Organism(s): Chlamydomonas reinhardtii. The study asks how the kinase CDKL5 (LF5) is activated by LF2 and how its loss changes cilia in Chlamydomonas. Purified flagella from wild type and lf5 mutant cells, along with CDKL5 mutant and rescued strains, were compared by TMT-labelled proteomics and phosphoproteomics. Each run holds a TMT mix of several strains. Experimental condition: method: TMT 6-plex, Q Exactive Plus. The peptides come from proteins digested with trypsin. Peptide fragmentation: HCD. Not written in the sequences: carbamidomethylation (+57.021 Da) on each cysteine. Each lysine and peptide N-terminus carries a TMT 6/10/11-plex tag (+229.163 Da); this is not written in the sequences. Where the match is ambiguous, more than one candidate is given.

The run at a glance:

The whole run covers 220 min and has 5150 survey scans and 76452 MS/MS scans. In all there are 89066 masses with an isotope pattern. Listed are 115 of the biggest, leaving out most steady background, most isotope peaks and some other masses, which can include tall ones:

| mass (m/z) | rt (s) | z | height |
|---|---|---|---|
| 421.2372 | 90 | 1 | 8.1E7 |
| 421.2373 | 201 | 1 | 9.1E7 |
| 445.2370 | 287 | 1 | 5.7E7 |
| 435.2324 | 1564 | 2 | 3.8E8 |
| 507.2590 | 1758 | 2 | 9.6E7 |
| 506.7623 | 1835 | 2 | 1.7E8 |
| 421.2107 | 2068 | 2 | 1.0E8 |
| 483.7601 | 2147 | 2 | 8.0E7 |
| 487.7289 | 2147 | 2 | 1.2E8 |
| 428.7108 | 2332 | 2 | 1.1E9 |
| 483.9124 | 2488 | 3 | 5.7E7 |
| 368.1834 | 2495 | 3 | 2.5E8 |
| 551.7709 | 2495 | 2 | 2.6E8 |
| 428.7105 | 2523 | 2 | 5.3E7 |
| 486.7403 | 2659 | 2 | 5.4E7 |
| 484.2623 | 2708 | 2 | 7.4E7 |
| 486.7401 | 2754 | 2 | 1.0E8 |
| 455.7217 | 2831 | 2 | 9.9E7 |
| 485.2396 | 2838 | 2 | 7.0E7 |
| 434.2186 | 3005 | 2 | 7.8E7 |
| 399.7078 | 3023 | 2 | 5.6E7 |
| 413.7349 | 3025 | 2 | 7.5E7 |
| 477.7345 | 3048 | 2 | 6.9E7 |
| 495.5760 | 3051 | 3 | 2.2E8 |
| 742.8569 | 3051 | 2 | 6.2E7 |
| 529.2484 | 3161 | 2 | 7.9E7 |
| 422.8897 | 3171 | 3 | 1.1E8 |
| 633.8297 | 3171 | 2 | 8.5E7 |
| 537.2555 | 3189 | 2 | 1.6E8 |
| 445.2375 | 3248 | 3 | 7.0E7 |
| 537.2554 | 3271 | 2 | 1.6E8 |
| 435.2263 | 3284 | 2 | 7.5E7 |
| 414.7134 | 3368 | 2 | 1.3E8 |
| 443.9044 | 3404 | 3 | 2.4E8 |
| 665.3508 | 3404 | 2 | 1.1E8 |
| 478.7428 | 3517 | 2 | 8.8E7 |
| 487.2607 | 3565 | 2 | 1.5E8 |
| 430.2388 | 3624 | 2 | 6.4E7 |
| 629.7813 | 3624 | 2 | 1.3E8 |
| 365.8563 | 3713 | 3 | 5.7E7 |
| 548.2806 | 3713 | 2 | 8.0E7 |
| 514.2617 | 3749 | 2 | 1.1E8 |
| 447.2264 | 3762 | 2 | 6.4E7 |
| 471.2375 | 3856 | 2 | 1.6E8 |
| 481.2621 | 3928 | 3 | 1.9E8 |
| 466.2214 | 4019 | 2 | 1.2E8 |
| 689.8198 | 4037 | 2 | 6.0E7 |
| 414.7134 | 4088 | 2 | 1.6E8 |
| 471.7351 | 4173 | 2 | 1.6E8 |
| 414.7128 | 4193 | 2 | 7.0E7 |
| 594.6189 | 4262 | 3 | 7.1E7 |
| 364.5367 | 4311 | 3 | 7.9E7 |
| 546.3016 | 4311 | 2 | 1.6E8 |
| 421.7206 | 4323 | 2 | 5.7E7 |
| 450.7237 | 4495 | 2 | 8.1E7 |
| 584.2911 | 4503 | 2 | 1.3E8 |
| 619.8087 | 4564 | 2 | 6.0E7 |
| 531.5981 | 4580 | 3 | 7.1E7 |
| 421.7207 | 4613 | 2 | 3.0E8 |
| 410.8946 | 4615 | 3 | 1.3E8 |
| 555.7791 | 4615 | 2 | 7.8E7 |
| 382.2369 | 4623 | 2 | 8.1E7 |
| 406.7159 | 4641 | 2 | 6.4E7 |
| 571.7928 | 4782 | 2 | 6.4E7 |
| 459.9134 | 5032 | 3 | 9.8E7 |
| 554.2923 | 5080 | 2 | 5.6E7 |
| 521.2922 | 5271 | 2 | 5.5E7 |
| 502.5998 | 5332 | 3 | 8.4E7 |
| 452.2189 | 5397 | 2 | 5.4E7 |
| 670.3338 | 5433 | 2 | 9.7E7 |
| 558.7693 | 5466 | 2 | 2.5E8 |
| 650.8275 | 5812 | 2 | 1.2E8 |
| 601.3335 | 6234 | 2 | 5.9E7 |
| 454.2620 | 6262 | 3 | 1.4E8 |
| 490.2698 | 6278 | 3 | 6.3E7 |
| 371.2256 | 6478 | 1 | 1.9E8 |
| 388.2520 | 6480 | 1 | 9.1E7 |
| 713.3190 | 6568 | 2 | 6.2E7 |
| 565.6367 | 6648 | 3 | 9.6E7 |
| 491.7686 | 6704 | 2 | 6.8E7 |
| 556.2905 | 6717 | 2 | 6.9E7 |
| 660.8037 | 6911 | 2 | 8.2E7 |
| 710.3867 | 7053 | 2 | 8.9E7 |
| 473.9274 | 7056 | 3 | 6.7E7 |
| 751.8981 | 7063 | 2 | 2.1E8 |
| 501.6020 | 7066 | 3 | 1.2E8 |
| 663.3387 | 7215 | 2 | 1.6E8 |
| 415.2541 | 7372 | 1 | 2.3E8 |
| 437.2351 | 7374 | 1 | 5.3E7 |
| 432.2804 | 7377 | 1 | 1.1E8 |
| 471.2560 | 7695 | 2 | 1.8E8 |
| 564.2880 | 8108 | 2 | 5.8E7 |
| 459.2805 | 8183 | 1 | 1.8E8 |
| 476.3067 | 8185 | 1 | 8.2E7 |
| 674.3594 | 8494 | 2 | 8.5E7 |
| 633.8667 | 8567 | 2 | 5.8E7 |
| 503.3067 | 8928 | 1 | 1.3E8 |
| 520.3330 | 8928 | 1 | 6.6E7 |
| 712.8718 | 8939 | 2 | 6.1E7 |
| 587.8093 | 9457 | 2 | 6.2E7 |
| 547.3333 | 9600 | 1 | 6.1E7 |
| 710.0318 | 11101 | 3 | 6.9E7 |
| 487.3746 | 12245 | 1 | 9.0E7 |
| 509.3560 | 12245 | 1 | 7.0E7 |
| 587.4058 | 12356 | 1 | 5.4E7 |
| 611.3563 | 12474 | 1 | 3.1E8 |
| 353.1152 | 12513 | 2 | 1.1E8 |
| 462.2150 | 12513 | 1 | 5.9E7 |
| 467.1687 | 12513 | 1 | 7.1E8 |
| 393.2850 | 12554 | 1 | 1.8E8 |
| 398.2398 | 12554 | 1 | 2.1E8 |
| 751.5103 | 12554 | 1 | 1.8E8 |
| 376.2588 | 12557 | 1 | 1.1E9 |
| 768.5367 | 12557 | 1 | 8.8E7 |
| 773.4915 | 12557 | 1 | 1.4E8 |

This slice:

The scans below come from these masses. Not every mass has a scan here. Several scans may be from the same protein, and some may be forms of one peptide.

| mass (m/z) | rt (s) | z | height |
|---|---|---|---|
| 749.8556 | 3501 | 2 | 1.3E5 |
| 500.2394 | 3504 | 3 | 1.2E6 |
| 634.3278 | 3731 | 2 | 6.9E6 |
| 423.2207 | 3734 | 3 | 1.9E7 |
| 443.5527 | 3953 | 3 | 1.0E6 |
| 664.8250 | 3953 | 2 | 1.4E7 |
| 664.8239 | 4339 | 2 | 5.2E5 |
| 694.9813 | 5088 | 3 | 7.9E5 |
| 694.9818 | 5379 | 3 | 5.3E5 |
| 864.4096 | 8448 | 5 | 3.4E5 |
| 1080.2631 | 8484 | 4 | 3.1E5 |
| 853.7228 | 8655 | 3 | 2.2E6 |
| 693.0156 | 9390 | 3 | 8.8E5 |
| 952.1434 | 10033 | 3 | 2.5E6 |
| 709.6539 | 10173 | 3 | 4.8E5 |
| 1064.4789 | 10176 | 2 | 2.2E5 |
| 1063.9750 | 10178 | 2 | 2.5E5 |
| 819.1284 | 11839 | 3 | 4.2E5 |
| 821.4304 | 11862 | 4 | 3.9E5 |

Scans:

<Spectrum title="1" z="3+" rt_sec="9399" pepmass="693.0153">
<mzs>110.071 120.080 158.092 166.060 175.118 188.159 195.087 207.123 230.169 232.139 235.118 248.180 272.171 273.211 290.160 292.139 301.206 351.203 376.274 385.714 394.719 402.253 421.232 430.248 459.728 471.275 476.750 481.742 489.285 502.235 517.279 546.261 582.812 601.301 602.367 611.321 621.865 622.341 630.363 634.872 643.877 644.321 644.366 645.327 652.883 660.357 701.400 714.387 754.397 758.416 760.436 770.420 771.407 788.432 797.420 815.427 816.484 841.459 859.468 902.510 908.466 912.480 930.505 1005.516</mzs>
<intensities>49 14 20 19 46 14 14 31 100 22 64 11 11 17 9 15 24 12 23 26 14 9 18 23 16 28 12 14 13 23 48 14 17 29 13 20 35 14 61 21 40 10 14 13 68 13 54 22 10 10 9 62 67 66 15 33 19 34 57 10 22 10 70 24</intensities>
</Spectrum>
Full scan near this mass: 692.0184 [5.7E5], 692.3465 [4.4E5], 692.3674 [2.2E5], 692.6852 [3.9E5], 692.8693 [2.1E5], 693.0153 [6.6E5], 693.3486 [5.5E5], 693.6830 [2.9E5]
Best candidate: AESLASAAPHGIVGSTS(ph)GR
Conf.: weak, 40%
Other possibilities: AESLASAAPHGIVGS(ph)TSGR [weak, 40%]; AESLASAAPHGIVGST(ph)SGR [very weak, 15%]
Source protein: Uncharacterized protein (CHLRE_01g022750v5, A0A2K3E663)
Peak identities under the best match: 110.071 -> H immonium, 158.092 -> y1-NH3, 175.118 -> y1, 195.087 -> internal HG, 207.123 -> internal PH-CO, 230.169 -> tag ion, 232.139 -> y2, 235.118 -> internal PH, 273.211 -> a1, 292.139 -> internal PHG, 301.206 -> b1, 402.253 -> a2, 430.248 -> b2, 476.750 -> y10-H3PO4 2+, 489.285 -> a3, 517.279 -> b3, 546.261 -> y6-H3PO4, 582.812 -> b10 2+, 602.367 -> a4, 611.321 -> b11 2+, 630.363 -> b4, 645.327 -> y7-H3PO4, 660.357 -> p-H3PO4 3+, 701.400 -> b5, 758.416 -> y8-H3PO4, 760.436 -> a6, 770.420 -> b6-H2O, 788.432 -> b6, 815.427 -> y9-H3PO4, 841.459 -> b7-H2O, 859.468 -> b7, 902.510 -> a8, 930.505 -> b8

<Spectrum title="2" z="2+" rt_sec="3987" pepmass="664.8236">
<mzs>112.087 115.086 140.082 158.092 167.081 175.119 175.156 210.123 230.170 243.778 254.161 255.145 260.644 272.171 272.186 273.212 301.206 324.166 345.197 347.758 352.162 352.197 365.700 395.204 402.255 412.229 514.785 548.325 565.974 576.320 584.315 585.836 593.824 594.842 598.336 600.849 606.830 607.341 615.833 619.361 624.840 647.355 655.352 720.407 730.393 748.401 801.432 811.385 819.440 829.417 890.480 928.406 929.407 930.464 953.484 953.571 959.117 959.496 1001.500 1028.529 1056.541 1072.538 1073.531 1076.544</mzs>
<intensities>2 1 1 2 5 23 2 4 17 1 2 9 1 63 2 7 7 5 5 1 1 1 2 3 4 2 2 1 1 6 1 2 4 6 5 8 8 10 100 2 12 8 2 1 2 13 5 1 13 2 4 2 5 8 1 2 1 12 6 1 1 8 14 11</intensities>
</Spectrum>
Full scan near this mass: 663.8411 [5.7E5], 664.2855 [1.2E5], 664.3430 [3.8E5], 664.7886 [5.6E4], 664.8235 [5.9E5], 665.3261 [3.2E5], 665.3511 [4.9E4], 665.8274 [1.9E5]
Best candidate: ATSSATAAS(ph)PR
Conf.: very strong, 99%
Source protein: Uncharacterized protein (CHLRE_01g022750v5, A0A2K3E663)
Peak identities: 112.087 -> R-NH3 immonium, 158.092 -> y1-NH3, 175.119 -> y1, 230.170 -> tag ion, 254.161 -> y2-H2O, 255.145 -> y2-NH3, 272.171 -> y2, 273.212 -> a1, 301.206 -> b1, 402.255 -> b2, 412.229 -> y4-H3PO4, 548.325 -> a4, 576.320 -> b4, 584.315 -> y6-H3PO4, 615.833 -> p-H3PO4 2+, 619.361 -> a5, 647.355 -> b5, 655.352 -> y7-H3PO4, 720.407 -> a6, 730.393 -> b6-H2O, 748.401 -> b6, 801.432 -> b7-H2O, 819.440 -> b7, 829.417 -> y9-H3PO4, 890.480 -> b8, 930.464 -> y10-H3PO4, 959.496 -> b9-H3PO4, 1056.541 -> b10-H3PO4

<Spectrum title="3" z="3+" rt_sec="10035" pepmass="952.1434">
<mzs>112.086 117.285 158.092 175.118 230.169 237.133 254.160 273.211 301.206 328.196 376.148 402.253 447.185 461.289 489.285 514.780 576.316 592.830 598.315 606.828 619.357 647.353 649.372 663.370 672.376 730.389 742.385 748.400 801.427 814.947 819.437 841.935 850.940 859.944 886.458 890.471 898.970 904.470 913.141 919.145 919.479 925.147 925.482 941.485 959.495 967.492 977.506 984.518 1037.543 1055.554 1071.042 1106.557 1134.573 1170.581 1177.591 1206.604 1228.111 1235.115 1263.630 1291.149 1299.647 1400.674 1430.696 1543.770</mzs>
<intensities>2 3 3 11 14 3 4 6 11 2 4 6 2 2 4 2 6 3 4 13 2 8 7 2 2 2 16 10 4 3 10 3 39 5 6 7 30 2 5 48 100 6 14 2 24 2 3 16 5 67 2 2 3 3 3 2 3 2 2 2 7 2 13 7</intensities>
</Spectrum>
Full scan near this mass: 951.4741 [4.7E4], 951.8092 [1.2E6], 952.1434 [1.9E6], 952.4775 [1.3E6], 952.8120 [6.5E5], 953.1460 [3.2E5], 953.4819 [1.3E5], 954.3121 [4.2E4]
Best candidate: ATSSATAAS(ph)PRLPYDAPGSAGAAQGLR isolated at M+1
Conf.: very strong, 99%
Source protein: Uncharacterized protein (CHLRE_01g022750v5, A0A2K3E663)
Peak identities: 112.086 -> R-NH3 immonium, 158.092 -> y1-NH3, 175.118 -> y1, 230.169 -> tag ion, 254.160 -> internal PR, 273.211 -> a1, 301.206 -> b1, 328.196 -> y3-NH3, 376.148 -> internal PYD, 402.253 -> b2, 447.185 -> internal PYDA, 461.289 -> a3, 489.285 -> b3, 576.316 -> b4, 606.828 -> b11-H3PO4 2+, 619.357 -> a5, 647.353 -> b5, 663.370 -> b12-H3PO4 2+, 672.376 -> y7, 730.389 -> b6-H2O, 742.385 -> internal PRLPYD, 748.400 -> b6, 801.427 -> b7-H2O, 819.437 -> b7, 841.935 -> y17-NH3 2+, 850.940 -> b15-H3PO4 2+, 886.458 -> b16-H3PO4 2+, 890.471 -> b8, 898.970 -> y18 2+, 919.145 -> p-H3PO4 3+, 919.479 -> p-H3PO4 3+ M+1, 959.495 -> b9-H3PO4, 967.492 -> y11-NH3, 984.518 -> y11, 1037.543 -> y12-H2O, 1055.554 -> y12, 1071.042 -> b21-H3PO4 2+, 1106.557 -> b22-H3PO4 2+, 1170.581 -> y13, 1177.591 -> y25-H3PO4 2+, 1228.111 -> y26-H3PO4 2+, 1291.149 -> b26-H3PO4 2+, 1430.696 -> y15, 1543.770 -> y16

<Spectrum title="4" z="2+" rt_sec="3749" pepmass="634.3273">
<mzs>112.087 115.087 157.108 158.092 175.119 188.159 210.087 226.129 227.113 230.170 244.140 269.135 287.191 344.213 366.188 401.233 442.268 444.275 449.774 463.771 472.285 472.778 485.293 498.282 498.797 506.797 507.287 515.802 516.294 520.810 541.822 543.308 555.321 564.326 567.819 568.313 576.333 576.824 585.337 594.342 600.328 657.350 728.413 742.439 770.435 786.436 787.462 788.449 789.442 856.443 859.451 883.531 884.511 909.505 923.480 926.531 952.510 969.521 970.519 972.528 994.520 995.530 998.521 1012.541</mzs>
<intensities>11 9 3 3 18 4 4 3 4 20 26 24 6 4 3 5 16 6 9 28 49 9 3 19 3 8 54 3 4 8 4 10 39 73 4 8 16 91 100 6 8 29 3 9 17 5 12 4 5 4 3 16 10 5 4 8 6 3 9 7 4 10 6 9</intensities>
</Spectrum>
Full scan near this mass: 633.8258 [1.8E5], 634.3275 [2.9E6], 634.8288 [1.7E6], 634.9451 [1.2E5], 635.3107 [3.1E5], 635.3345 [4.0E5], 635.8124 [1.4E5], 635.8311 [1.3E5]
Best candidate: GGGAAGGLRS(ph)R
Conf.: very strong, 99%
Source protein: Uncharacterized protein (CHLRE_01g022750v5, A0A2K3E663)
Peak identities: 112.087 -> R-NH3 immonium, 157.108 -> y1-H2O, 158.092 -> y1-NH3, 175.119 -> y1, 230.170 -> tag ion, 244.140 -> y2-H3PO4, 287.191 -> b1, 344.213 -> b2, 401.233 -> b3, 463.771 -> b9 2+, 498.282 -> b10-H3PO4 2+, 543.308 -> b5, 585.337 -> p-H3PO4 2+, 600.328 -> b6, 657.350 -> b7, 742.439 -> a8, 770.435 -> b8, 909.505 -> b9-NH3, 926.531 -> b9

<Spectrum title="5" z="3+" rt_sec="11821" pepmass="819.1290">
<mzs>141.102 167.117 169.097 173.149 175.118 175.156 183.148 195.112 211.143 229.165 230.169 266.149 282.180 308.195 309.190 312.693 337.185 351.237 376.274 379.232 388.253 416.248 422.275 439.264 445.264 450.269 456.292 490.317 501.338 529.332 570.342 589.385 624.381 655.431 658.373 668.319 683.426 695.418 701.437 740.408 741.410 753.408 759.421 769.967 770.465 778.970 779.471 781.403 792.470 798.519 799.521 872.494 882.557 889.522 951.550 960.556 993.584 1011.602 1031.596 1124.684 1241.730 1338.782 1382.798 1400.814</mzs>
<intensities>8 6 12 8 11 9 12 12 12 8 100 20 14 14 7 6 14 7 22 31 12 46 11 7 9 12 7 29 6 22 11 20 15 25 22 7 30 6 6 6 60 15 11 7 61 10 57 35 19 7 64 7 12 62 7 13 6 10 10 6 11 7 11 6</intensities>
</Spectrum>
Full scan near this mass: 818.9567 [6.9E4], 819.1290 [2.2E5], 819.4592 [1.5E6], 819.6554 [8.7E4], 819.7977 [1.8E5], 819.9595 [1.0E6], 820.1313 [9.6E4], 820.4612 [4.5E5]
Best candidate: SLT(ph)GLPPAAPPLAAPPAPAPLAR
Conf.: moderate, 80%
Other possibilities: S(ph)LTGLPPAAPPLAAPPAPAPLAR [very weak, 15%]
Source protein: Uncharacterized protein (CHLRE_01g022750v5, A0A2K3E663)
Peak identities under the best match: 175.118 -> y1, 230.169 -> tag ion, 266.149 -> internal PPA, 282.180 -> internal PLA, 308.195 -> internal LPP, 312.693 -> y6 2+, 337.185 -> internal PPAA, 379.232 -> internal LPPA, 439.264 -> y4-NH3, 445.264 -> y9 2+, 450.269 -> internal PPLAA, 456.292 -> y4, 570.342 -> b4-H3PO4, 624.381 -> y6, 668.319 -> b4, 683.426 -> b5-H3PO4, 695.418 -> y7, 753.408 -> a5, 781.403 -> b5, 792.470 -> y8, 872.494 -> y9-NH3, 889.522 -> y9, 960.556 -> y10, 1031.596 -> y11, 1241.730 -> y13, 1338.782 -> y14

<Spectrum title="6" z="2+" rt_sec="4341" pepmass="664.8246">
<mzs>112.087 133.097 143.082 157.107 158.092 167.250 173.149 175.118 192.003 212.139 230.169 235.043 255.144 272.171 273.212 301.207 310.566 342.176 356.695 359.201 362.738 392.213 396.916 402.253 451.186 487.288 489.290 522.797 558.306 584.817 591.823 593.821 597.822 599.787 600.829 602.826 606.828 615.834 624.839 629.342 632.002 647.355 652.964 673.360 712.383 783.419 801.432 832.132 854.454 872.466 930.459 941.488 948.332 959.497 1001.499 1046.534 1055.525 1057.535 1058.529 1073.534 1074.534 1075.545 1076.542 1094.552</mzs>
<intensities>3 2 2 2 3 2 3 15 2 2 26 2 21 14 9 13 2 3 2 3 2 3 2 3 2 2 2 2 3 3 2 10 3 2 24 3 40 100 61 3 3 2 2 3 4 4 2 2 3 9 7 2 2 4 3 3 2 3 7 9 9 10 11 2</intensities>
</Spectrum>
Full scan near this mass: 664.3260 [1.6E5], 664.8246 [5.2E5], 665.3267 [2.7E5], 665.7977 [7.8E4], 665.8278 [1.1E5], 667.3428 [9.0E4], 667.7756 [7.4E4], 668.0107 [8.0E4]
The same precursor as scan 2, but 6 min later. A modification may sit on another residue here, which would move the fragments between the two sites. The peaks in common include that scan's b1, b2, y1 and y2.
Best candidate: ATSS(ph)ATAASPR
Conf.: moderate, 80%
Other possibilities: ATSSAT(ph)AASPR [very weak, 10%]; ATS(ph)SATAASPR [very weak, 5%]
Source protein: Uncharacterized protein (CHLRE_01g022750v5, A0A2K3E663)
Peak identities under the best match: 112.087 -> R-NH3 immonium, 143.082 -> internal AA, 157.107 -> y1-H2O, 158.092 -> y1-NH3, 175.118 -> y1, 230.169 -> tag ion, 255.144 -> y2-NH3, 272.171 -> y2, 273.212 -> a1, 301.207 -> b1, 342.176 -> y3-NH3, 359.201 -> y3, 402.253 -> b2, 489.290 -> b3, 558.306 -> b4-H3PO4, 615.834 -> p-H3PO4 2+, 629.342 -> b5-H3PO4, 673.360 -> y7, 801.432 -> b7-H3PO4, 872.466 -> b8-H3PO4, 930.459 -> y10-H3PO4, 959.497 -> b9-H3PO4

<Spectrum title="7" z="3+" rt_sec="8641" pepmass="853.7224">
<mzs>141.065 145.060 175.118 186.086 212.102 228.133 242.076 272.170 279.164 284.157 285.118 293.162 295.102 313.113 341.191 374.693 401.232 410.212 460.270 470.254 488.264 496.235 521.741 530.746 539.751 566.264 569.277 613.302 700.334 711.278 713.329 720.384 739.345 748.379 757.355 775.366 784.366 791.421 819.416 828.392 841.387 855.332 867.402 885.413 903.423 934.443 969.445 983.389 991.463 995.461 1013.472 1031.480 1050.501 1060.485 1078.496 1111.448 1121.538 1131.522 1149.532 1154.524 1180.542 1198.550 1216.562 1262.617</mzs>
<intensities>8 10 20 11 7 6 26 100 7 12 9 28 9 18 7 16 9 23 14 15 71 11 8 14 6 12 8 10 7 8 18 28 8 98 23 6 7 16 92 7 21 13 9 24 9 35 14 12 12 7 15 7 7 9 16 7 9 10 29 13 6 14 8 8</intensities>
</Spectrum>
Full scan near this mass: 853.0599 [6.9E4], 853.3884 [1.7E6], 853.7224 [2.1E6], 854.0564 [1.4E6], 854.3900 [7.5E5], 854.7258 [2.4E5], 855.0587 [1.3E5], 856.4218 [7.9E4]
Best candidate: GGGSPYAN(deam)GSALGGAGAGAGSGGGTS(ph)PR isolated at M+1
Conf.: strong, 90%
Source protein: Uncharacterized protein (CHLRE_01g022750v5, A0A2K3E663)
Peak identities: 145.060 -> internal GS, 175.118 -> y1, 186.086 -> internal GGA, 228.133 -> internal LGG, 272.170 -> y2, 341.191 -> y3-H3PO4, 401.232 -> b3, 460.270 -> a4, 470.254 -> b4-H2O, 488.264 -> b4, 613.302 -> y7-H3PO4, 700.334 -> y8-H3PO4, 711.278 -> y7, 720.384 -> a6, 748.379 -> b6, 757.355 -> y9-H3PO4, 791.421 -> a7, 819.416 -> b7, 828.392 -> y10-H3PO4, 855.332 -> y9, 885.413 -> y11-H3PO4, 934.443 -> b8, 983.389 -> y11, 991.463 -> b9, 1013.472 -> y13-H3PO4, 1050.501 -> a10, 1060.485 -> b10-H2O, 1078.496 -> b10, 1111.448 -> y13, 1121.538 -> a11, 1131.522 -> b11-H2O, 1149.532 -> b11, 1198.550 -> y16-H3PO4, 1262.617 -> b12

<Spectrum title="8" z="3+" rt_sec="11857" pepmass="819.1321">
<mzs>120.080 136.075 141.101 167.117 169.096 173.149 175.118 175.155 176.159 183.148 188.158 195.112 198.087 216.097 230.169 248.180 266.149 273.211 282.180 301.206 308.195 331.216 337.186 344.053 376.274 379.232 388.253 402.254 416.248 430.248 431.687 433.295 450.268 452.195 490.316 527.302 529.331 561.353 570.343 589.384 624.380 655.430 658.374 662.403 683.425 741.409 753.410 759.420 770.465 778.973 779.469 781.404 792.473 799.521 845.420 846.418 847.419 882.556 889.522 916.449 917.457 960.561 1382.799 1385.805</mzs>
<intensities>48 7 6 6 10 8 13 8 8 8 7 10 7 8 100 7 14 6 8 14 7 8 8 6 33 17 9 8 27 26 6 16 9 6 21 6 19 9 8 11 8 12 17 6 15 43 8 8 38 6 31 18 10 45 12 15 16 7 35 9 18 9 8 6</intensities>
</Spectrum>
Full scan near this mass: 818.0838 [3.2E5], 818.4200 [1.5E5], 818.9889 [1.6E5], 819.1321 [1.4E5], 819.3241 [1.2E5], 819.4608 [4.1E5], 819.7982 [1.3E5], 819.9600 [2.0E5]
Best candidate: SLT(ph)GLPPAAPPLAAPPAPAPLAR
Conf.: moderate, 70%
Other possibilities: S(ph)LTGLPPAAPPLAAPPAPAPLAR [very weak, 15%]
Source protein: Uncharacterized protein (CHLRE_01g022750v5, A0A2K3E663)
Peak identities under the best match: 175.118 -> y1, 230.169 -> tag ion, 570.343 -> b4-H3PO4, 624.380 -> y6, 683.425 -> b5-H3PO4, 753.410 -> a5, 781.404 -> b5, 792.473 -> y8, 889.522 -> y9, 960.561 -> y10

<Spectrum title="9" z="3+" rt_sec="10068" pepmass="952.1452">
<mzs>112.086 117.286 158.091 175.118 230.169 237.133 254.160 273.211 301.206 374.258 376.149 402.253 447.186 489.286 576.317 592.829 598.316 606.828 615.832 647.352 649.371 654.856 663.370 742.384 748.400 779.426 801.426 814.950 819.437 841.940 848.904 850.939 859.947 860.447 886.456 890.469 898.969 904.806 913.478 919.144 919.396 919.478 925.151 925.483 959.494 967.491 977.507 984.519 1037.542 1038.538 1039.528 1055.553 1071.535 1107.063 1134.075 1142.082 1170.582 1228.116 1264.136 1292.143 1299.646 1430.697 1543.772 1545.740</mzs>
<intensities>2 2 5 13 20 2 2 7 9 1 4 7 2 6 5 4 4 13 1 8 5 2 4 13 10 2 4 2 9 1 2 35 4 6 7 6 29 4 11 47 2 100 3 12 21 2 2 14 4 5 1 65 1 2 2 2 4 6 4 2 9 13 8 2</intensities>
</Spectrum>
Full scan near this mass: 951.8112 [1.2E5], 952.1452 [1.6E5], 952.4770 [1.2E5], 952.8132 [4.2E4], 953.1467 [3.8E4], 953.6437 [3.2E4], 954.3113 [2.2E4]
Best candidate: ATSSATAAS(ph)PRLPYDAPGSAGAAQGLR isolated at M+1
Conf.: very strong, 99%
Source protein: Uncharacterized protein (CHLRE_01g022750v5, A0A2K3E663)
Peak identities: 112.086 -> R-NH3 immonium, 158.091 -> y1-NH3, 175.118 -> y1, 230.169 -> tag ion, 254.160 -> internal PR, 273.211 -> a1, 301.206 -> b1, 374.258 -> a2, 376.149 -> internal PYD, 402.253 -> b2, 447.186 -> internal PYDA, 489.286 -> b3, 576.317 -> b4, 606.828 -> b11-H3PO4 2+, 647.352 -> b5, 663.370 -> b12-H3PO4 2+, 742.384 -> internal PRLPYD, 748.400 -> b6, 801.426 -> b7-H2O, 819.437 -> b7, 850.939 -> b15-H3PO4 2+, 886.456 -> b16-H3PO4 2+, 890.469 -> b8, 898.969 -> y18 2+, 919.144 -> p-H3PO4 3+, 919.478 -> p-H3PO4 3+ M+1, 959.494 -> b9-H3PO4, 967.491 -> y11-NH3, 984.519 -> y11, 1037.542 -> y12-H2O, 1038.538 -> y12-H2O M+1, 1055.553 -> y12, 1134.075 -> y24-H3PO4 2+, 1142.082 -> b23-H3PO4 2+, 1170.582 -> y13, 1228.116 -> y26-H3PO4 2+, 1430.697 -> y15, 1543.772 -> y16

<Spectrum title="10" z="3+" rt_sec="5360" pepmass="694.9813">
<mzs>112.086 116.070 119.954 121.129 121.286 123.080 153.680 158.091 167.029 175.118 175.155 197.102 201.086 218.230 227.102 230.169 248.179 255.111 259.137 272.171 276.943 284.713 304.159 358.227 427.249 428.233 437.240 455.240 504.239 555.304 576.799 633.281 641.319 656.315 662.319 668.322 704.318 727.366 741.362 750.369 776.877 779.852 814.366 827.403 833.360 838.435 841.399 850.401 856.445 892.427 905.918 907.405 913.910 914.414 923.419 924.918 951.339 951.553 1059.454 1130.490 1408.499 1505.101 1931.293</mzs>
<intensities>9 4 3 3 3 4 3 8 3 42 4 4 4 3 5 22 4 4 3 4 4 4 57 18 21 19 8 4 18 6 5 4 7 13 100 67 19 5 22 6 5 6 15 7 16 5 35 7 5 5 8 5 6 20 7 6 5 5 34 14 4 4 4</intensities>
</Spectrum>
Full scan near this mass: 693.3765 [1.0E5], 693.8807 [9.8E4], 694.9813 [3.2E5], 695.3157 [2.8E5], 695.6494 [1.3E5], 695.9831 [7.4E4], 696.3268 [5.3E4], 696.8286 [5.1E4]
Best candidate: QS(ph)QSGRAPEEAEAEER
Conf.: strong, 95%
Source protein: Uncharacterized protein (CHLRE_01g022750v5, A0A2K3E663)
Peak identities: 112.086 -> R-NH3 immonium, 158.091 -> y1-NH3, 175.118 -> y1, 201.086 -> internal EA, 227.102 -> internal PE, 230.169 -> tag ion, 304.159 -> y2, 358.227 -> b1, 427.249 -> b2-H3PO4, 428.233 -> b6-H3PO4 2+, 504.239 -> y4, 555.304 -> b3-H3PO4, 576.799 -> b9-H3PO4 2+, 633.281 -> y5, 641.319 -> b10-H3PO4 2+, 662.319 -> p-H3PO4 3+, 704.318 -> y6, 741.362 -> b12-H3PO4 2+, 776.877 -> b13-H3PO4 2+, 779.852 -> y14 2+, 814.366 -> y15-H3PO4 2+, 833.360 -> y7, 841.399 -> b14-H3PO4 2+, 905.918 -> b15-H3PO4 2+, 1059.454 -> y9, 1130.490 -> y10

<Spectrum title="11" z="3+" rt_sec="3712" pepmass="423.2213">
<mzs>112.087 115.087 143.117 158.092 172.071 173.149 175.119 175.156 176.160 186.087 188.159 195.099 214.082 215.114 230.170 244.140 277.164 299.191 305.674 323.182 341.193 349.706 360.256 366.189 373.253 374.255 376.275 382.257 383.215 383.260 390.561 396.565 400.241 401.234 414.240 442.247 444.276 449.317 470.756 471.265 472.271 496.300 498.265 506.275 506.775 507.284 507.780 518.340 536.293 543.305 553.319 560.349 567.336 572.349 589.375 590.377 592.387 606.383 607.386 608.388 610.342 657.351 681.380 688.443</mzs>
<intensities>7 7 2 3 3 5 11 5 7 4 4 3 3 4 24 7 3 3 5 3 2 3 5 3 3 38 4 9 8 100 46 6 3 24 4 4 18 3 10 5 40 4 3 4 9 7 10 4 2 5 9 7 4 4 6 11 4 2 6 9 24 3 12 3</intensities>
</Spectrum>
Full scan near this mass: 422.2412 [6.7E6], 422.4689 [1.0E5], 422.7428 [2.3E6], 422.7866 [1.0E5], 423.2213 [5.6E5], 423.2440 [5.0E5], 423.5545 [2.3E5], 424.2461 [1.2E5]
Same neutral mass as scan 4, at another charge. Recurring here: scan 4's b3, b5, b7 and y1.
Best candidate: GGGAAGGLRS(ph)R
Conf.: very strong, 99%
Source protein: Uncharacterized protein (CHLRE_01g022750v5, A0A2K3E663)
Peak identities: 112.087 -> R-NH3 immonium, 158.092 -> y1-NH3, 175.119 -> y1, 186.087 -> internal GGA, 230.170 -> tag ion, 244.140 -> y2-H3PO4, 349.706 -> y7-H3PO4 2+, 390.561 -> p-H3PO4 3+, 400.241 -> y3-H3PO4, 401.234 -> b3, 442.247 -> y10-H3PO4 2+, 444.276 -> a4, 472.271 -> b4, 543.305 -> b5, 657.351 -> b7

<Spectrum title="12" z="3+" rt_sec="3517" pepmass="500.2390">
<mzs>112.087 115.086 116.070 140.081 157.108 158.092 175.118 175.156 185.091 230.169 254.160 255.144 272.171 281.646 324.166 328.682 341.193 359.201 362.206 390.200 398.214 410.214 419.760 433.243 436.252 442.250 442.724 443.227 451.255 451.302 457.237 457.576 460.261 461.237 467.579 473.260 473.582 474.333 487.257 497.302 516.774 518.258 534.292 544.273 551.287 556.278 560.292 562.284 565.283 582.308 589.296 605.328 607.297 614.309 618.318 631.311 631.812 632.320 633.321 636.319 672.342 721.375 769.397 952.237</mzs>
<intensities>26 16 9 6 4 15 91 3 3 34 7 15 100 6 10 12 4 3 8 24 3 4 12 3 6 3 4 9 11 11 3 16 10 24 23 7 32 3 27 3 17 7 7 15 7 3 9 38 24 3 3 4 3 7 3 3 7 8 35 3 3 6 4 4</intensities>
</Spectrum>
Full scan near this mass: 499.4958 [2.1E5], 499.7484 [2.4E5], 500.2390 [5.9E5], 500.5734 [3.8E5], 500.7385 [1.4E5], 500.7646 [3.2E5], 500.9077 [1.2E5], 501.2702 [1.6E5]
Best candidate: CATAPSRSS(ph)PR
Conf.: strong, 90%
Other possibilities: CATAPSRS(ph)SPR [very weak, 5%]
Source protein: Uncharacterized protein (CHLRE_01g022750v5, A0A2K3E663)
Peak identities under the best match: 112.087 -> R-NH3 immonium, 157.108 -> y1-H2O, 158.092 -> y1-NH3, 175.118 -> y1, 185.091 -> internal PS, 230.169 -> tag ion, 254.160 -> y2-H2O, 255.144 -> y2-NH3, 272.171 -> y2, 341.193 -> y3-H3PO4, 362.206 -> a1, 390.200 -> b1, 433.243 -> a2, 443.227 -> b2-H2O, 461.237 -> b2, 467.579 -> p-H3PO4 3+, 487.257 -> b7 2+, 534.292 -> a3, 544.273 -> b3-H2O, 562.284 -> b3, 565.283 -> b9-H3PO4 2+, 605.328 -> a4, 633.321 -> b4

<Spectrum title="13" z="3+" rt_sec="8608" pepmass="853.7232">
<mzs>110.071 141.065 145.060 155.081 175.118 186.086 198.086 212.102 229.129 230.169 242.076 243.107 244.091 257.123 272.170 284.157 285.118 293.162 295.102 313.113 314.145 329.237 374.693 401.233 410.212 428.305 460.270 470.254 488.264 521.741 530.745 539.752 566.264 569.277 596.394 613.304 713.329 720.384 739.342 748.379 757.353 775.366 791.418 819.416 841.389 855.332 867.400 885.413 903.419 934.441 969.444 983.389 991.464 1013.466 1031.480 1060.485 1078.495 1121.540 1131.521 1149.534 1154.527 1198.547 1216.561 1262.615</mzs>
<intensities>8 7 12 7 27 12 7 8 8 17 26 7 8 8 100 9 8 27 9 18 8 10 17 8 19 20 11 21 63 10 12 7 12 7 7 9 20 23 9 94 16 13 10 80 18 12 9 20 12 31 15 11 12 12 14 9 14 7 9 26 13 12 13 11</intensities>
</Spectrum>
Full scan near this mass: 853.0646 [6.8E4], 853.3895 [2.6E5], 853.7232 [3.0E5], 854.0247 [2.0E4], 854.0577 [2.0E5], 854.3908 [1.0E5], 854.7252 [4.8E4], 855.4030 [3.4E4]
Best candidate: GGGSPYAN(deam)GS(ph)ALGGAGAGAGSGGGTSPR isolated at M+1
Conf.: strong, 90%
Source protein: Uncharacterized protein (CHLRE_01g022750v5, A0A2K3E663)
Peak identities: 145.060 -> internal GS, 175.118 -> y1, 186.086 -> internal GGA, 230.169 -> tag ion, 243.107 -> internal GGAG, 244.091 -> internal AN(deam)G, 257.123 -> internal GAGA, 272.170 -> y2, 401.233 -> b3, 460.270 -> a4, 470.254 -> b4-H2O, 488.264 -> b4, 613.304 -> y7-H2O, 720.384 -> a6, 748.379 -> b6, 757.353 -> y9-H2O, 775.366 -> y9, 791.418 -> a7, 819.416 -> b7, 885.413 -> y11-H2O, 903.419 -> y11, 934.441 -> b8, 991.464 -> b9, 1013.466 -> y13-H2O, 1031.480 -> y13, 1060.485 -> b10-H3PO4, 1131.521 -> b11-H3PO4, 1198.547 -> y16-H2O, 1216.561 -> y16

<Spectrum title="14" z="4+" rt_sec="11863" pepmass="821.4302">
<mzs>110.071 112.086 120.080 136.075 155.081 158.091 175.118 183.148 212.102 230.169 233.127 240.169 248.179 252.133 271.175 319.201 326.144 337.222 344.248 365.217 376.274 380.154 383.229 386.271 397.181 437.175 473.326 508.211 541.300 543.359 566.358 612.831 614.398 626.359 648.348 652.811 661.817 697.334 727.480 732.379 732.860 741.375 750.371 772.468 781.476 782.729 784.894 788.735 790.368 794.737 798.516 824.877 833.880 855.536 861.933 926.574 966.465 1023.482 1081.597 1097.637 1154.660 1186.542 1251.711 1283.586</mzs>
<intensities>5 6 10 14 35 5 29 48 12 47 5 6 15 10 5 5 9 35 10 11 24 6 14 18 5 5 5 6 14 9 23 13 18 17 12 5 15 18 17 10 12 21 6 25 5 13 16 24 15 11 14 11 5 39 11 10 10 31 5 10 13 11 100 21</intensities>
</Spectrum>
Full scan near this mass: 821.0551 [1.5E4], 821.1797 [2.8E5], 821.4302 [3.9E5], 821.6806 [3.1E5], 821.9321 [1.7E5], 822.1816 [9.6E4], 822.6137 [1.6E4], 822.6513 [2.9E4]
Best candidate: RPT(ph)AEVGTGSGAADSPGPIPGGNAGALAAALLR isolated at M+1
Conf.: weak, 55%
Other possibilities: RPTAEVGT(ph)GSGAADSPGPIPGGNAGALAAALLR isolated at M+1 [very weak, 20%]; RPTAEVGTGS(ph)GAADSPGPIPGGNAGALAAALLR isolated at M+1 [very weak, 20%]
Source protein: Uncharacterized protein (CHLRE_01g022750v5, A0A2K3E663)
Peak identities under the best match: 112.086 -> R-NH3 immonium, 155.081 -> internal PG, 158.091 -> y1-NH3, 175.118 -> y1, 212.102 -> internal PGG, 230.169 -> tag ion, 252.133 -> internal PGP, 271.175 -> y2-NH3, 319.201 -> b4-H3PO4 2+, 326.144 -> internal PGGN, 365.217 -> internal PGPI, 386.271 -> b1, 397.181 -> internal PGGNA, 543.359 -> y5, 566.358 -> b3-H3PO4, 612.831 -> b11-H3PO4 2+, 614.398 -> y6, 626.359 -> y14 2+, 648.348 -> b12-H3PO4 2+, 652.811 -> b11-H2O 2+, 661.817 -> b11 2+, 697.334 -> b12 2+, 727.480 -> y7, 741.375 -> b14-H3PO4 2+, 784.894 -> b15-H3PO4 2+, 790.368 -> b14 2+, 798.516 -> y8, 824.877 -> b15-H2O 2+, 833.880 -> b15 2+, 855.536 -> y9, 861.933 -> b17-H3PO4 2+, 926.574 -> y10, 1097.637 -> y12, 1154.660 -> y13, 1251.711 -> y14

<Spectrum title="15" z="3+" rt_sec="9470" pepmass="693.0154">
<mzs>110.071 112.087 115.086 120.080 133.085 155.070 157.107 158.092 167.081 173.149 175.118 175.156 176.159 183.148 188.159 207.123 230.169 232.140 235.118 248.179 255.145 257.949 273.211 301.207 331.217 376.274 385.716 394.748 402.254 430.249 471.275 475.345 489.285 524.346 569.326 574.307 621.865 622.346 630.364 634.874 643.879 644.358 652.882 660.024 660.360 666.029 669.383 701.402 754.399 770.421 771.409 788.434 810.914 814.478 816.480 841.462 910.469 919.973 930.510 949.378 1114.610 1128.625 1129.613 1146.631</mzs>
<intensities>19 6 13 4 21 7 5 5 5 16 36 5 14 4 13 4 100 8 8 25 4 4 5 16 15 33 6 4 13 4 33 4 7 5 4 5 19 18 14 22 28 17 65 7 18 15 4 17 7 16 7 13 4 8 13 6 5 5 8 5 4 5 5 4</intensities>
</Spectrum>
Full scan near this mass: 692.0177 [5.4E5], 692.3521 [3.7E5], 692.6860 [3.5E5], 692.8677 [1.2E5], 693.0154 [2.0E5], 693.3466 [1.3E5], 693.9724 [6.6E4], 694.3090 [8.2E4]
Best candidate: AESLASAAPHGIVGS(ph)TSGR
Conf.: weak, 45%
Other possibilities: AESLASAAPHGIVGSTS(ph)GR [very weak, 25%]; AESLASAAPHGIVGST(ph)SGR [very weak, 15%]
Source protein: Uncharacterized protein (CHLRE_01g022750v5, A0A2K3E663)
Peak identities under the best match: 110.071 -> H immonium, 112.087 -> R-NH3 immonium, 157.107 -> y1-H2O, 158.092 -> y1-NH3, 175.118 -> y1, 230.169 -> tag ion, 232.140 -> y2, 273.211 -> a1, 301.207 -> b1, 402.254 -> a2, 430.249 -> b2, 489.285 -> a3, 630.364 -> b4, 660.360 -> p-H3PO4 3+, 701.402 -> b5, 770.421 -> b6-H2O, 788.434 -> b6, 841.462 -> b7-H2O, 930.510 -> b8

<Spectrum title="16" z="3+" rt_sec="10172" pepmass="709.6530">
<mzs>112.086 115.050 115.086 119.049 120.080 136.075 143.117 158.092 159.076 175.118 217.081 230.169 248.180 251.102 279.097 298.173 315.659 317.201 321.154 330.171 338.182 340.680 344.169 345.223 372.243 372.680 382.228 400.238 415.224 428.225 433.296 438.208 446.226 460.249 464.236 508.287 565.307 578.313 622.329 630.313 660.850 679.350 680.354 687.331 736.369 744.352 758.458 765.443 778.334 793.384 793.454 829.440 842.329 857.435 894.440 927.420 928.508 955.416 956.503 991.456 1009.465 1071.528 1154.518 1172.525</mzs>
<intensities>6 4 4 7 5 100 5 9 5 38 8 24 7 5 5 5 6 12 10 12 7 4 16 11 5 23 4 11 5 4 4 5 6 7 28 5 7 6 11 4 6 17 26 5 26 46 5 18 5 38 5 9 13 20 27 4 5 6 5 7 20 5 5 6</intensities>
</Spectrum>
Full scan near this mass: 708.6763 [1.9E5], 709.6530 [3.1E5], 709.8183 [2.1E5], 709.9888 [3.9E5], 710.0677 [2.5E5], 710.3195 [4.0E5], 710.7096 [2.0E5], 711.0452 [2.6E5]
Best candidate: SM(ox)PS(ph)GGLYDTGGGGGGLYR
Conf.: very strong, 99%
Source protein: Uncharacterized protein (CHLRE_01g022750v5, A0A2K3E663)
Peak identities: 112.086 -> R-NH3 immonium, 115.050 -> internal GG, 136.075 -> Y immonium, 158.092 -> y1-NH3, 159.076 -> internal TG, 175.118 -> y1, 217.081 -> internal DT, 230.169 -> tag ion, 251.102 -> internal YD-CO, 279.097 -> internal YD, 317.201 -> b1, 321.154 -> y2-NH3, 338.182 -> y2, 400.238 -> b2-CH4SO, 446.226 -> b2-H2O, 464.236 -> b2, 508.287 -> y4, 565.307 -> y5, 622.329 -> y6, 630.313 -> b4-H3PO4, 679.350 -> y7, 687.331 -> b5-H3PO4, 736.369 -> y8, 744.352 -> b6-H3PO4, 778.334 -> b6-CH4SO, 842.329 -> b6, 857.435 -> b7-H3PO4, 894.440 -> y10, 927.420 -> a7, 955.416 -> b7, 991.456 -> y11-H2O, 1009.465 -> y11, 1154.518 -> y12-H2O, 1172.525 -> y12

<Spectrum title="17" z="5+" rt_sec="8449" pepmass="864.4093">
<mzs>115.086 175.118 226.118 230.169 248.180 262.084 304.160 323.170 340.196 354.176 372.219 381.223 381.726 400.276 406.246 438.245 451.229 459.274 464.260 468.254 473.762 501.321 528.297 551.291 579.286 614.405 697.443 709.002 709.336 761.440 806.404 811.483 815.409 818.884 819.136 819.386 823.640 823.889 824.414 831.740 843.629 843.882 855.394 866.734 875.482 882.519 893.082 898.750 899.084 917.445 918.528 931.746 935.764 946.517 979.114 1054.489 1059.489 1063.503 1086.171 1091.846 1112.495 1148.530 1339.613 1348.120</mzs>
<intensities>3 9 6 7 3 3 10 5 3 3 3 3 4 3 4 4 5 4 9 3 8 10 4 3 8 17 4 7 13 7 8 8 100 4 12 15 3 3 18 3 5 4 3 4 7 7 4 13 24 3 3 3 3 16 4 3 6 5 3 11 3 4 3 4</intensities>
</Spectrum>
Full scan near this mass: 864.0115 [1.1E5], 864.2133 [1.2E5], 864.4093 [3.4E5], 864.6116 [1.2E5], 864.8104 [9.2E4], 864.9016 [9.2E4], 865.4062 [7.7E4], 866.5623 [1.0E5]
Best candidate: VATLM(ox)NAPPQQQPGGATADGGVRQSQS(ph)GRAPEEAEAEER isolated at M+2
Conf.: very weak, 15%
Other possibilities: VATLM(ox)NAPPQQQPGGATADGGVRQS(ph)QSGRAPEEAEAEER isolated at M+2 [very weak, 15%]; VATLM(ox)NAPPQQQPGGAT(ph)ADGGVRQSQSGRAPEEAEAEER isolated at M+2 [very weak, 10%]
Source protein: Uncharacterized protein (CHLRE_01g022750v5, A0A2K3E663), if the peptide is right
Peak identities under the best match: 175.118 -> y1, 230.169 -> tag ion, 304.160 -> y2, 400.276 -> b2, 501.321 -> b3, 614.405 -> b4, 697.443 -> b5-CH4SO, 761.440 -> b5, 811.483 -> b6-CH4SO, 875.482 -> b6, 882.519 -> b7-CH4SO, 918.528 -> a7, 946.517 -> b7

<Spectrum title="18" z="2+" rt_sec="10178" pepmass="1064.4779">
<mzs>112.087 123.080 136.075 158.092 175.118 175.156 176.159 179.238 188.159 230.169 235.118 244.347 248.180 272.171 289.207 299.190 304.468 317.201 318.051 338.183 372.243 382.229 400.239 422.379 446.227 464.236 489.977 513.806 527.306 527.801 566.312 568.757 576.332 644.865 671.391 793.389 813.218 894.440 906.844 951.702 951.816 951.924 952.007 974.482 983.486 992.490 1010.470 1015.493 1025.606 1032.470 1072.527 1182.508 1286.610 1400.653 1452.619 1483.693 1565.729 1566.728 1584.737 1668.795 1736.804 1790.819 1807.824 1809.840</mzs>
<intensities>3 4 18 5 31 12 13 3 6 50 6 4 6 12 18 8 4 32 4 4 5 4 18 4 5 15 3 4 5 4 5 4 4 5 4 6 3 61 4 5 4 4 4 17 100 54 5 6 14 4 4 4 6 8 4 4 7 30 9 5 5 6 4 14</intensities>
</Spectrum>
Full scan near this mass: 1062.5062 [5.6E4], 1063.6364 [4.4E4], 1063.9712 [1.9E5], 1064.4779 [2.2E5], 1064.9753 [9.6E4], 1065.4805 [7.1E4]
Best candidate: SM(ox)PS(ph)GGLYDTGGGGGGLYR isolated at M+1
Conf.: moderate, 80%
Source protein: Uncharacterized protein (CHLRE_01g022750v5, A0A2K3E663), if the peptide is right
Peak identities: 112.087 -> R-NH3 immonium, 136.075 -> Y immonium, 158.092 -> y1-NH3, 175.118 -> y1, 230.169 -> tag ion, 289.207 -> a1, 317.201 -> b1, 338.183 -> y2, 400.239 -> b2-CH4SO, 446.227 -> b2-H2O, 464.236 -> b2, 793.389 -> y9, 894.440 -> y10, 1565.729 -> y17-H3PO4, 1566.728 -> y17-H3PO4 M+1

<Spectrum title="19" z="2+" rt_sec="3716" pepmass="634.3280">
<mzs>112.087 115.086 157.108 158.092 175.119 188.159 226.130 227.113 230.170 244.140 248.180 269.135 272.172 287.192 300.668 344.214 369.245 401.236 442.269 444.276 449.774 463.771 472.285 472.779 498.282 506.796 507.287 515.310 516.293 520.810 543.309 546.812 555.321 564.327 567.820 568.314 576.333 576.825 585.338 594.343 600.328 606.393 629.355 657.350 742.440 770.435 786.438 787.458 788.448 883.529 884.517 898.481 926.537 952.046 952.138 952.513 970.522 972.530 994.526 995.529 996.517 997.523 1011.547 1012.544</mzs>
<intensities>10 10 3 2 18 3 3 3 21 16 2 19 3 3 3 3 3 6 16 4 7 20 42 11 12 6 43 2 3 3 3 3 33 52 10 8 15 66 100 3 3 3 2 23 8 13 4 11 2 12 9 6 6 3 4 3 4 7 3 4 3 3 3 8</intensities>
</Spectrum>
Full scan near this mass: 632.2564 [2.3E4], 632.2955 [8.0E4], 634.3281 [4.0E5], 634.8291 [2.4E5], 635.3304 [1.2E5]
Same neutral mass as scan 11, in a different charge state and at about the same time. Recurring here: scan 11's b3, b5, b7 and y1.
Best candidate: GGGAAGGLRS(ph)R
Conf.: very strong, 99%
Source protein: Uncharacterized protein (CHLRE_01g022750v5, A0A2K3E663)
Peak identities: 112.087 -> R-NH3 immonium, 157.108 -> y1-H2O, 158.092 -> y1-NH3, 175.119 -> y1, 230.170 -> tag ion, 244.140 -> y2-H3PO4, 287.192 -> b1, 344.214 -> b2, 401.236 -> b3, 463.771 -> b9 2+, 498.282 -> b10-H3PO4 2+, 515.310 -> a5, 543.309 -> b5, 585.338 -> p-H3PO4 2+, 600.328 -> b6, 629.355 -> a7, 657.350 -> b7, 742.440 -> a8, 770.435 -> b8, 926.537 -> b9

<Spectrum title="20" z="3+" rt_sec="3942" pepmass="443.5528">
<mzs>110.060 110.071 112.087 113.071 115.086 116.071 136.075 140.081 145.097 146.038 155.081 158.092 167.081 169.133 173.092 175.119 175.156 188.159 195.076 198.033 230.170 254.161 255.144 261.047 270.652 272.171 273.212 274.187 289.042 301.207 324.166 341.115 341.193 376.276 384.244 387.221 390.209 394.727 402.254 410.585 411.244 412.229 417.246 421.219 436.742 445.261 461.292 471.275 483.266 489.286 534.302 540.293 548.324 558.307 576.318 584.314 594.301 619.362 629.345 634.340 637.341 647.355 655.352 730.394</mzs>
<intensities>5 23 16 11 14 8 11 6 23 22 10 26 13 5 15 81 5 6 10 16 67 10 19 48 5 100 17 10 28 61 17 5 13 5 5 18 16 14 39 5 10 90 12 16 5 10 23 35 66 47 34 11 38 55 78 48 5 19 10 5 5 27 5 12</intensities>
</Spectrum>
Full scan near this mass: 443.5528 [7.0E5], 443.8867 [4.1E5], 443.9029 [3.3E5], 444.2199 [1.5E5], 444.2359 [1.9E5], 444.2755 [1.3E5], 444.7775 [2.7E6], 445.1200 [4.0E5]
The same neutral mass as scan 2, in a different charge state. Shared peaks include that scan's b1, b2, b4, b5, y1 and y2.
Best candidate: ATSSATAAS(ph)PR
Conf.: very strong, 99%
Source protein: Uncharacterized protein (CHLRE_01g022750v5, A0A2K3E663)
Peak identities: 112.087 -> R-NH3 immonium, 145.097 -> internal AT-CO, 155.081 -> internal AT-H2O, 158.092 -> y1-NH3, 173.092 -> internal AT, 175.119 -> y1, 230.170 -> tag ion, 254.161 -> y2-H2O, 255.144 -> y2-NH3, 272.171 -> y2, 273.212 -> a1, 301.207 -> b1, 341.193 -> y3-H3PO4, 384.244 -> b2-H2O, 402.254 -> b2, 412.229 -> y4-H3PO4, 461.292 -> a3, 471.275 -> b3-H2O, 483.266 -> y5-H3PO4, 489.286 -> b3, 548.324 -> a4, 558.307 -> b4-H2O, 576.318 -> b4, 584.314 -> y6-H3PO4, 619.362 -> a5, 629.345 -> b5-H2O, 647.355 -> b5, 655.352 -> y7-H3PO4, 730.394 -> b6-H2O

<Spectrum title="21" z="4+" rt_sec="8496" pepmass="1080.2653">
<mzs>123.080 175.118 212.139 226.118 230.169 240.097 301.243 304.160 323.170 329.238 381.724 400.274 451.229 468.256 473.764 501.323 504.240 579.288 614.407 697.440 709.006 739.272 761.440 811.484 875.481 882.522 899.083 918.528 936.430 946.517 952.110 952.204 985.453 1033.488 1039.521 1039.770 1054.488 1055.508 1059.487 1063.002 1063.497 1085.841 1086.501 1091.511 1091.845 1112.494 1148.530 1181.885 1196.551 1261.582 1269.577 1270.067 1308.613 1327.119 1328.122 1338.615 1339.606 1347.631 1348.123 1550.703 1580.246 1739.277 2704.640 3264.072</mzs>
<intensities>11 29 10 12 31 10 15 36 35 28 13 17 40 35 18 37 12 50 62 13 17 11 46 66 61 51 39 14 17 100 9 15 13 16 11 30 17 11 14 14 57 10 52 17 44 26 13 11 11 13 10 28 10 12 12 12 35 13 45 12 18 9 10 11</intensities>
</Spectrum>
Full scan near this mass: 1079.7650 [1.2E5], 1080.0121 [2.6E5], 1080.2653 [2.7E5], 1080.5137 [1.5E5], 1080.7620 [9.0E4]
Best candidate: VATLM(ox)NAPPQQQPGGATADGGVRQS(ph)QSGRAPEEAEAEER isolated at M+2
Conf.: weak, 45%
Other possibilities: VATLM(ox)NAPPQQQPGGATADGGVRQSQS(ph)GRAPEEAEAEER isolated at M+2 [weak, 45%]
Source protein: Uncharacterized protein (CHLRE_01g022750v5, A0A2K3E663)
Peak identities under the best match: 175.118 -> y1, 230.169 -> tag ion, 301.243 -> a1, 304.160 -> y2, 323.170 -> internal PPQ, 329.238 -> b1, 400.274 -> b2, 451.229 -> internal PPQQ, 501.323 -> b3, 504.240 -> y4, 579.288 -> internal PPQQQ, 614.407 -> b4, 697.440 -> b5-CH4SO, 761.440 -> b5, 811.484 -> b6-CH4SO, 875.481 -> b6, 882.522 -> b7-CH4SO, 918.528 -> a7, 946.517 -> b7, 1063.002 -> y20-H3PO4 2+, 1063.497 -> y20-H3PO4 2+ M+1, 1112.494 -> y10-H2O, 1269.577 -> y11-NH3, 1347.631 -> y27-H3PO4 2+, 1348.123 -> y27-H3PO4 2+ M+1

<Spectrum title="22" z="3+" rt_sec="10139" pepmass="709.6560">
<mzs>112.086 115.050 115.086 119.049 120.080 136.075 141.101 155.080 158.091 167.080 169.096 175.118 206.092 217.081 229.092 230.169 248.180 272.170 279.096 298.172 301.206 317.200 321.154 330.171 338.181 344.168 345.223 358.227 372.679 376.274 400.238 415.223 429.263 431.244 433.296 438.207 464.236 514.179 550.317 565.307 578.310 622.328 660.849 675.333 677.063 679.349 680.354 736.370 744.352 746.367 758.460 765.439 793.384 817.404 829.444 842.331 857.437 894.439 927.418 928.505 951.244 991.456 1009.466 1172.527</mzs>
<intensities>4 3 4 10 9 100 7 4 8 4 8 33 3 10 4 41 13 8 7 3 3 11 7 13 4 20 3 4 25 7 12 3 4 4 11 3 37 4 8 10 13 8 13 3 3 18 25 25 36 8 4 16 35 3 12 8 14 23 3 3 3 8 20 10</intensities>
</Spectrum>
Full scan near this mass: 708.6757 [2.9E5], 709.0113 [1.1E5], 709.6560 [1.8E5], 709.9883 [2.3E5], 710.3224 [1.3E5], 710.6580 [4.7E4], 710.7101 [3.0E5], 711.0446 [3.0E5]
Same precursor as scan 16. Shared peaks include scan 16's y2, y5, y6, y7, y8, y10, y11 and y12.
Best candidate: SM(ox)PS(ph)GGLYDTGGGGGGLYR
Conf.: very strong, 99%
Source protein: Uncharacterized protein (CHLRE_01g022750v5, A0A2K3E663)
Peak identities: 112.086 -> R-NH3 immonium, 115.050 -> internal GG, 136.075 -> Y immonium, 158.091 -> y1-NH3, 175.118 -> y1, 217.081 -> internal DT, 229.092 -> internal GGGG, 230.169 -> tag ion, 279.096 -> internal YD, 317.200 -> b1, 321.154 -> y2-NH3, 338.181 -> y2, 400.238 -> b2-CH4SO, 464.236 -> b2, 565.307 -> y5, 622.328 -> y6, 679.349 -> y7, 736.370 -> y8, 744.352 -> b6-H3PO4, 842.331 -> b6, 857.437 -> b7-H3PO4, 894.439 -> y10, 991.456 -> y11-H2O, 1009.466 -> y11, 1172.527 -> y12

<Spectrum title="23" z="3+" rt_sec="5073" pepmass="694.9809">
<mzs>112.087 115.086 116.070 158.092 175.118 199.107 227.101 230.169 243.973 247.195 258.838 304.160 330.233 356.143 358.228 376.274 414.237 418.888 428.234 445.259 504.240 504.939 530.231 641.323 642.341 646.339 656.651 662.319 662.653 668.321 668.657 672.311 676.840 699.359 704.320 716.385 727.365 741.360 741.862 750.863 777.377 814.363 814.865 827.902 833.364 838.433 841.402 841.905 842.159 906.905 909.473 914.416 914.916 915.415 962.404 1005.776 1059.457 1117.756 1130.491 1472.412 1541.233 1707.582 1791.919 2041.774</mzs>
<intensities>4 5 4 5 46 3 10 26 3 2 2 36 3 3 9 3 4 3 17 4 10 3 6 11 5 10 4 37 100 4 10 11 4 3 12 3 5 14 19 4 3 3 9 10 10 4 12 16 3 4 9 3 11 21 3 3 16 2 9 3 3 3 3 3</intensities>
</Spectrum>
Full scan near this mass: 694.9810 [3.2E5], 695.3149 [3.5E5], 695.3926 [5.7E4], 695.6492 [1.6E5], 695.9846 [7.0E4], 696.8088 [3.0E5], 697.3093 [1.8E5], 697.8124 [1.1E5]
Same precursor as scan 10, but 5 min earlier. A modification may sit on another residue here, which would move the fragments between the two sites. The peaks in common include scan 10's b1, y1, y2, y4, y6, y7, y9 and y10.
Best candidate: QSQS(ph)GRAPEEAEAEER
Conf.: strong, 95%
Source protein: Uncharacterized protein (CHLRE_01g022750v5, A0A2K3E663)
Peak identities: 112.087 -> R-NH3 immonium, 158.092 -> y1-NH3, 175.118 -> y1, 199.107 -> internal PE-CO, 227.101 -> internal PE, 230.169 -> tag ion, 304.160 -> y2, 330.233 -> a1, 356.143 -> internal PEE, 358.228 -> b1, 428.234 -> b2-NH3, 445.259 -> b2, 504.240 -> y4, 530.231 -> y9 2+, 641.323 -> b10-H3PO4 2+, 642.341 -> b4-H3PO4, 662.319 -> p-H3PO4 3+, 672.311 -> y12 2+, 676.840 -> b11-H3PO4 2+, 699.359 -> b5-H3PO4, 704.320 -> y6, 741.360 -> b12-H3PO4 2+, 741.862 -> b12-H3PO4 2+ M+1, 814.363 -> y15-H3PO4 2+, 833.364 -> y7, 841.402 -> b14-H3PO4 2+, 841.905 -> b14-H3PO4 2+ M+1, 962.404 -> y8, 1059.457 -> y9, 1130.491 -> y10

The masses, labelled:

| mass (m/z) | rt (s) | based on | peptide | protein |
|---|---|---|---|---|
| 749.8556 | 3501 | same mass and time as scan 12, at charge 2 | CATAPSRSS(ph)PR (site uncertain) | Uncharacterized protein (A0A2K3E663) |
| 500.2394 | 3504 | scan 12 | CATAPSRSS(ph)PR (site uncertain) | Uncharacterized protein (A0A2K3E663) |
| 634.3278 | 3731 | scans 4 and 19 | GGGAAGGLRS(ph)R | Uncharacterized protein (A0A2K3E663) |
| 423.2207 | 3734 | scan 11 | GGGAAGGLRS(ph)R | Uncharacterized protein (A0A2K3E663) |
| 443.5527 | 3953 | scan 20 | ATSSATAAS(ph)PR | Uncharacterized protein (A0A2K3E663) |
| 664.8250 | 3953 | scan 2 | ATSSATAAS(ph)PR | Uncharacterized protein (A0A2K3E663) |
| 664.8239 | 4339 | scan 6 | ATSS(ph)ATAASPR (site uncertain) | Uncharacterized protein (A0A2K3E663) |
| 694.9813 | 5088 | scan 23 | QSQS(ph)GRAPEEAEAEER | Uncharacterized protein (A0A2K3E663) |
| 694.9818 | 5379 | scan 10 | QS(ph)QSGRAPEEAEAEER | Uncharacterized protein (A0A2K3E663) |
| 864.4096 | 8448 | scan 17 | VATLM(ox)NAPPQQQPGGATADGGVRQSQS(ph)GRAPEEAEAEER isolated at M+2 (only a guess) | Uncharacterized protein (A0A2K3E663), if the peptide is right |
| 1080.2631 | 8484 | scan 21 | VATLM(ox)NAPPQQQPGGATADGGVRQS(ph)QSGRAPEEAEAEER isolated at M+2 (site uncertain) | Uncharacterized protein (A0A2K3E663) |
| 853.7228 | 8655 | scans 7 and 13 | GGGSPYAN(deam)GSALGGAGAGAGSGGGTS(ph)PR isolated at M+1 | Uncharacterized protein (A0A2K3E663) |
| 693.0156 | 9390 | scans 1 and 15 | AESLASAAPHGIVGS(ph)TSGR (site uncertain) | Uncharacterized protein (A0A2K3E663) |
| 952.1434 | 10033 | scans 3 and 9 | ATSSATAAS(ph)PRLPYDAPGSAGAAQGLR isolated at M+1 | Uncharacterized protein (A0A2K3E663) |
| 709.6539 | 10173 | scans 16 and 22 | SM(ox)PS(ph)GGLYDTGGGGGGLYR | Uncharacterized protein (A0A2K3E663) |
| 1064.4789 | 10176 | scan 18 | SM(ox)PS(ph)GGLYDTGGGGGGLYR isolated at M+1 (uncertain) | Uncharacterized protein (A0A2K3E663), if the peptide is right |
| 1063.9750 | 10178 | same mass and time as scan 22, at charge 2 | SM(ox)PS(ph)GGLYDTGGGGGGLYR | Uncharacterized protein (A0A2K3E663) |
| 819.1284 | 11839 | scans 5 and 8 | SLT(ph)GLPPAAPPLAAPPAPAPLAR (site uncertain) | Uncharacterized protein (A0A2K3E663) |
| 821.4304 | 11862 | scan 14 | RPT(ph)AEVGTGSGAADSPGPIPGGNAGALAAALLR isolated at M+1 (site uncertain) | Uncharacterized protein (A0A2K3E663) |

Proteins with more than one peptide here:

- Scans 1, 2, 3, 4, 5, 6, 7, 8, 9, 10, 11, 12, 13, 14, 15, 16, 19, 20, 21, 22 and 23: 11 peptides of Uncharacterized protein (CHLRE_01g022750v5, A0A2K3E663). These scans cover residues 282-300, 494-532, 796-822, 995-1038, 1080-1102, 1978-1988 and 2082-2128 of its 2577 residues. Scans 17 and 18 may belong here too.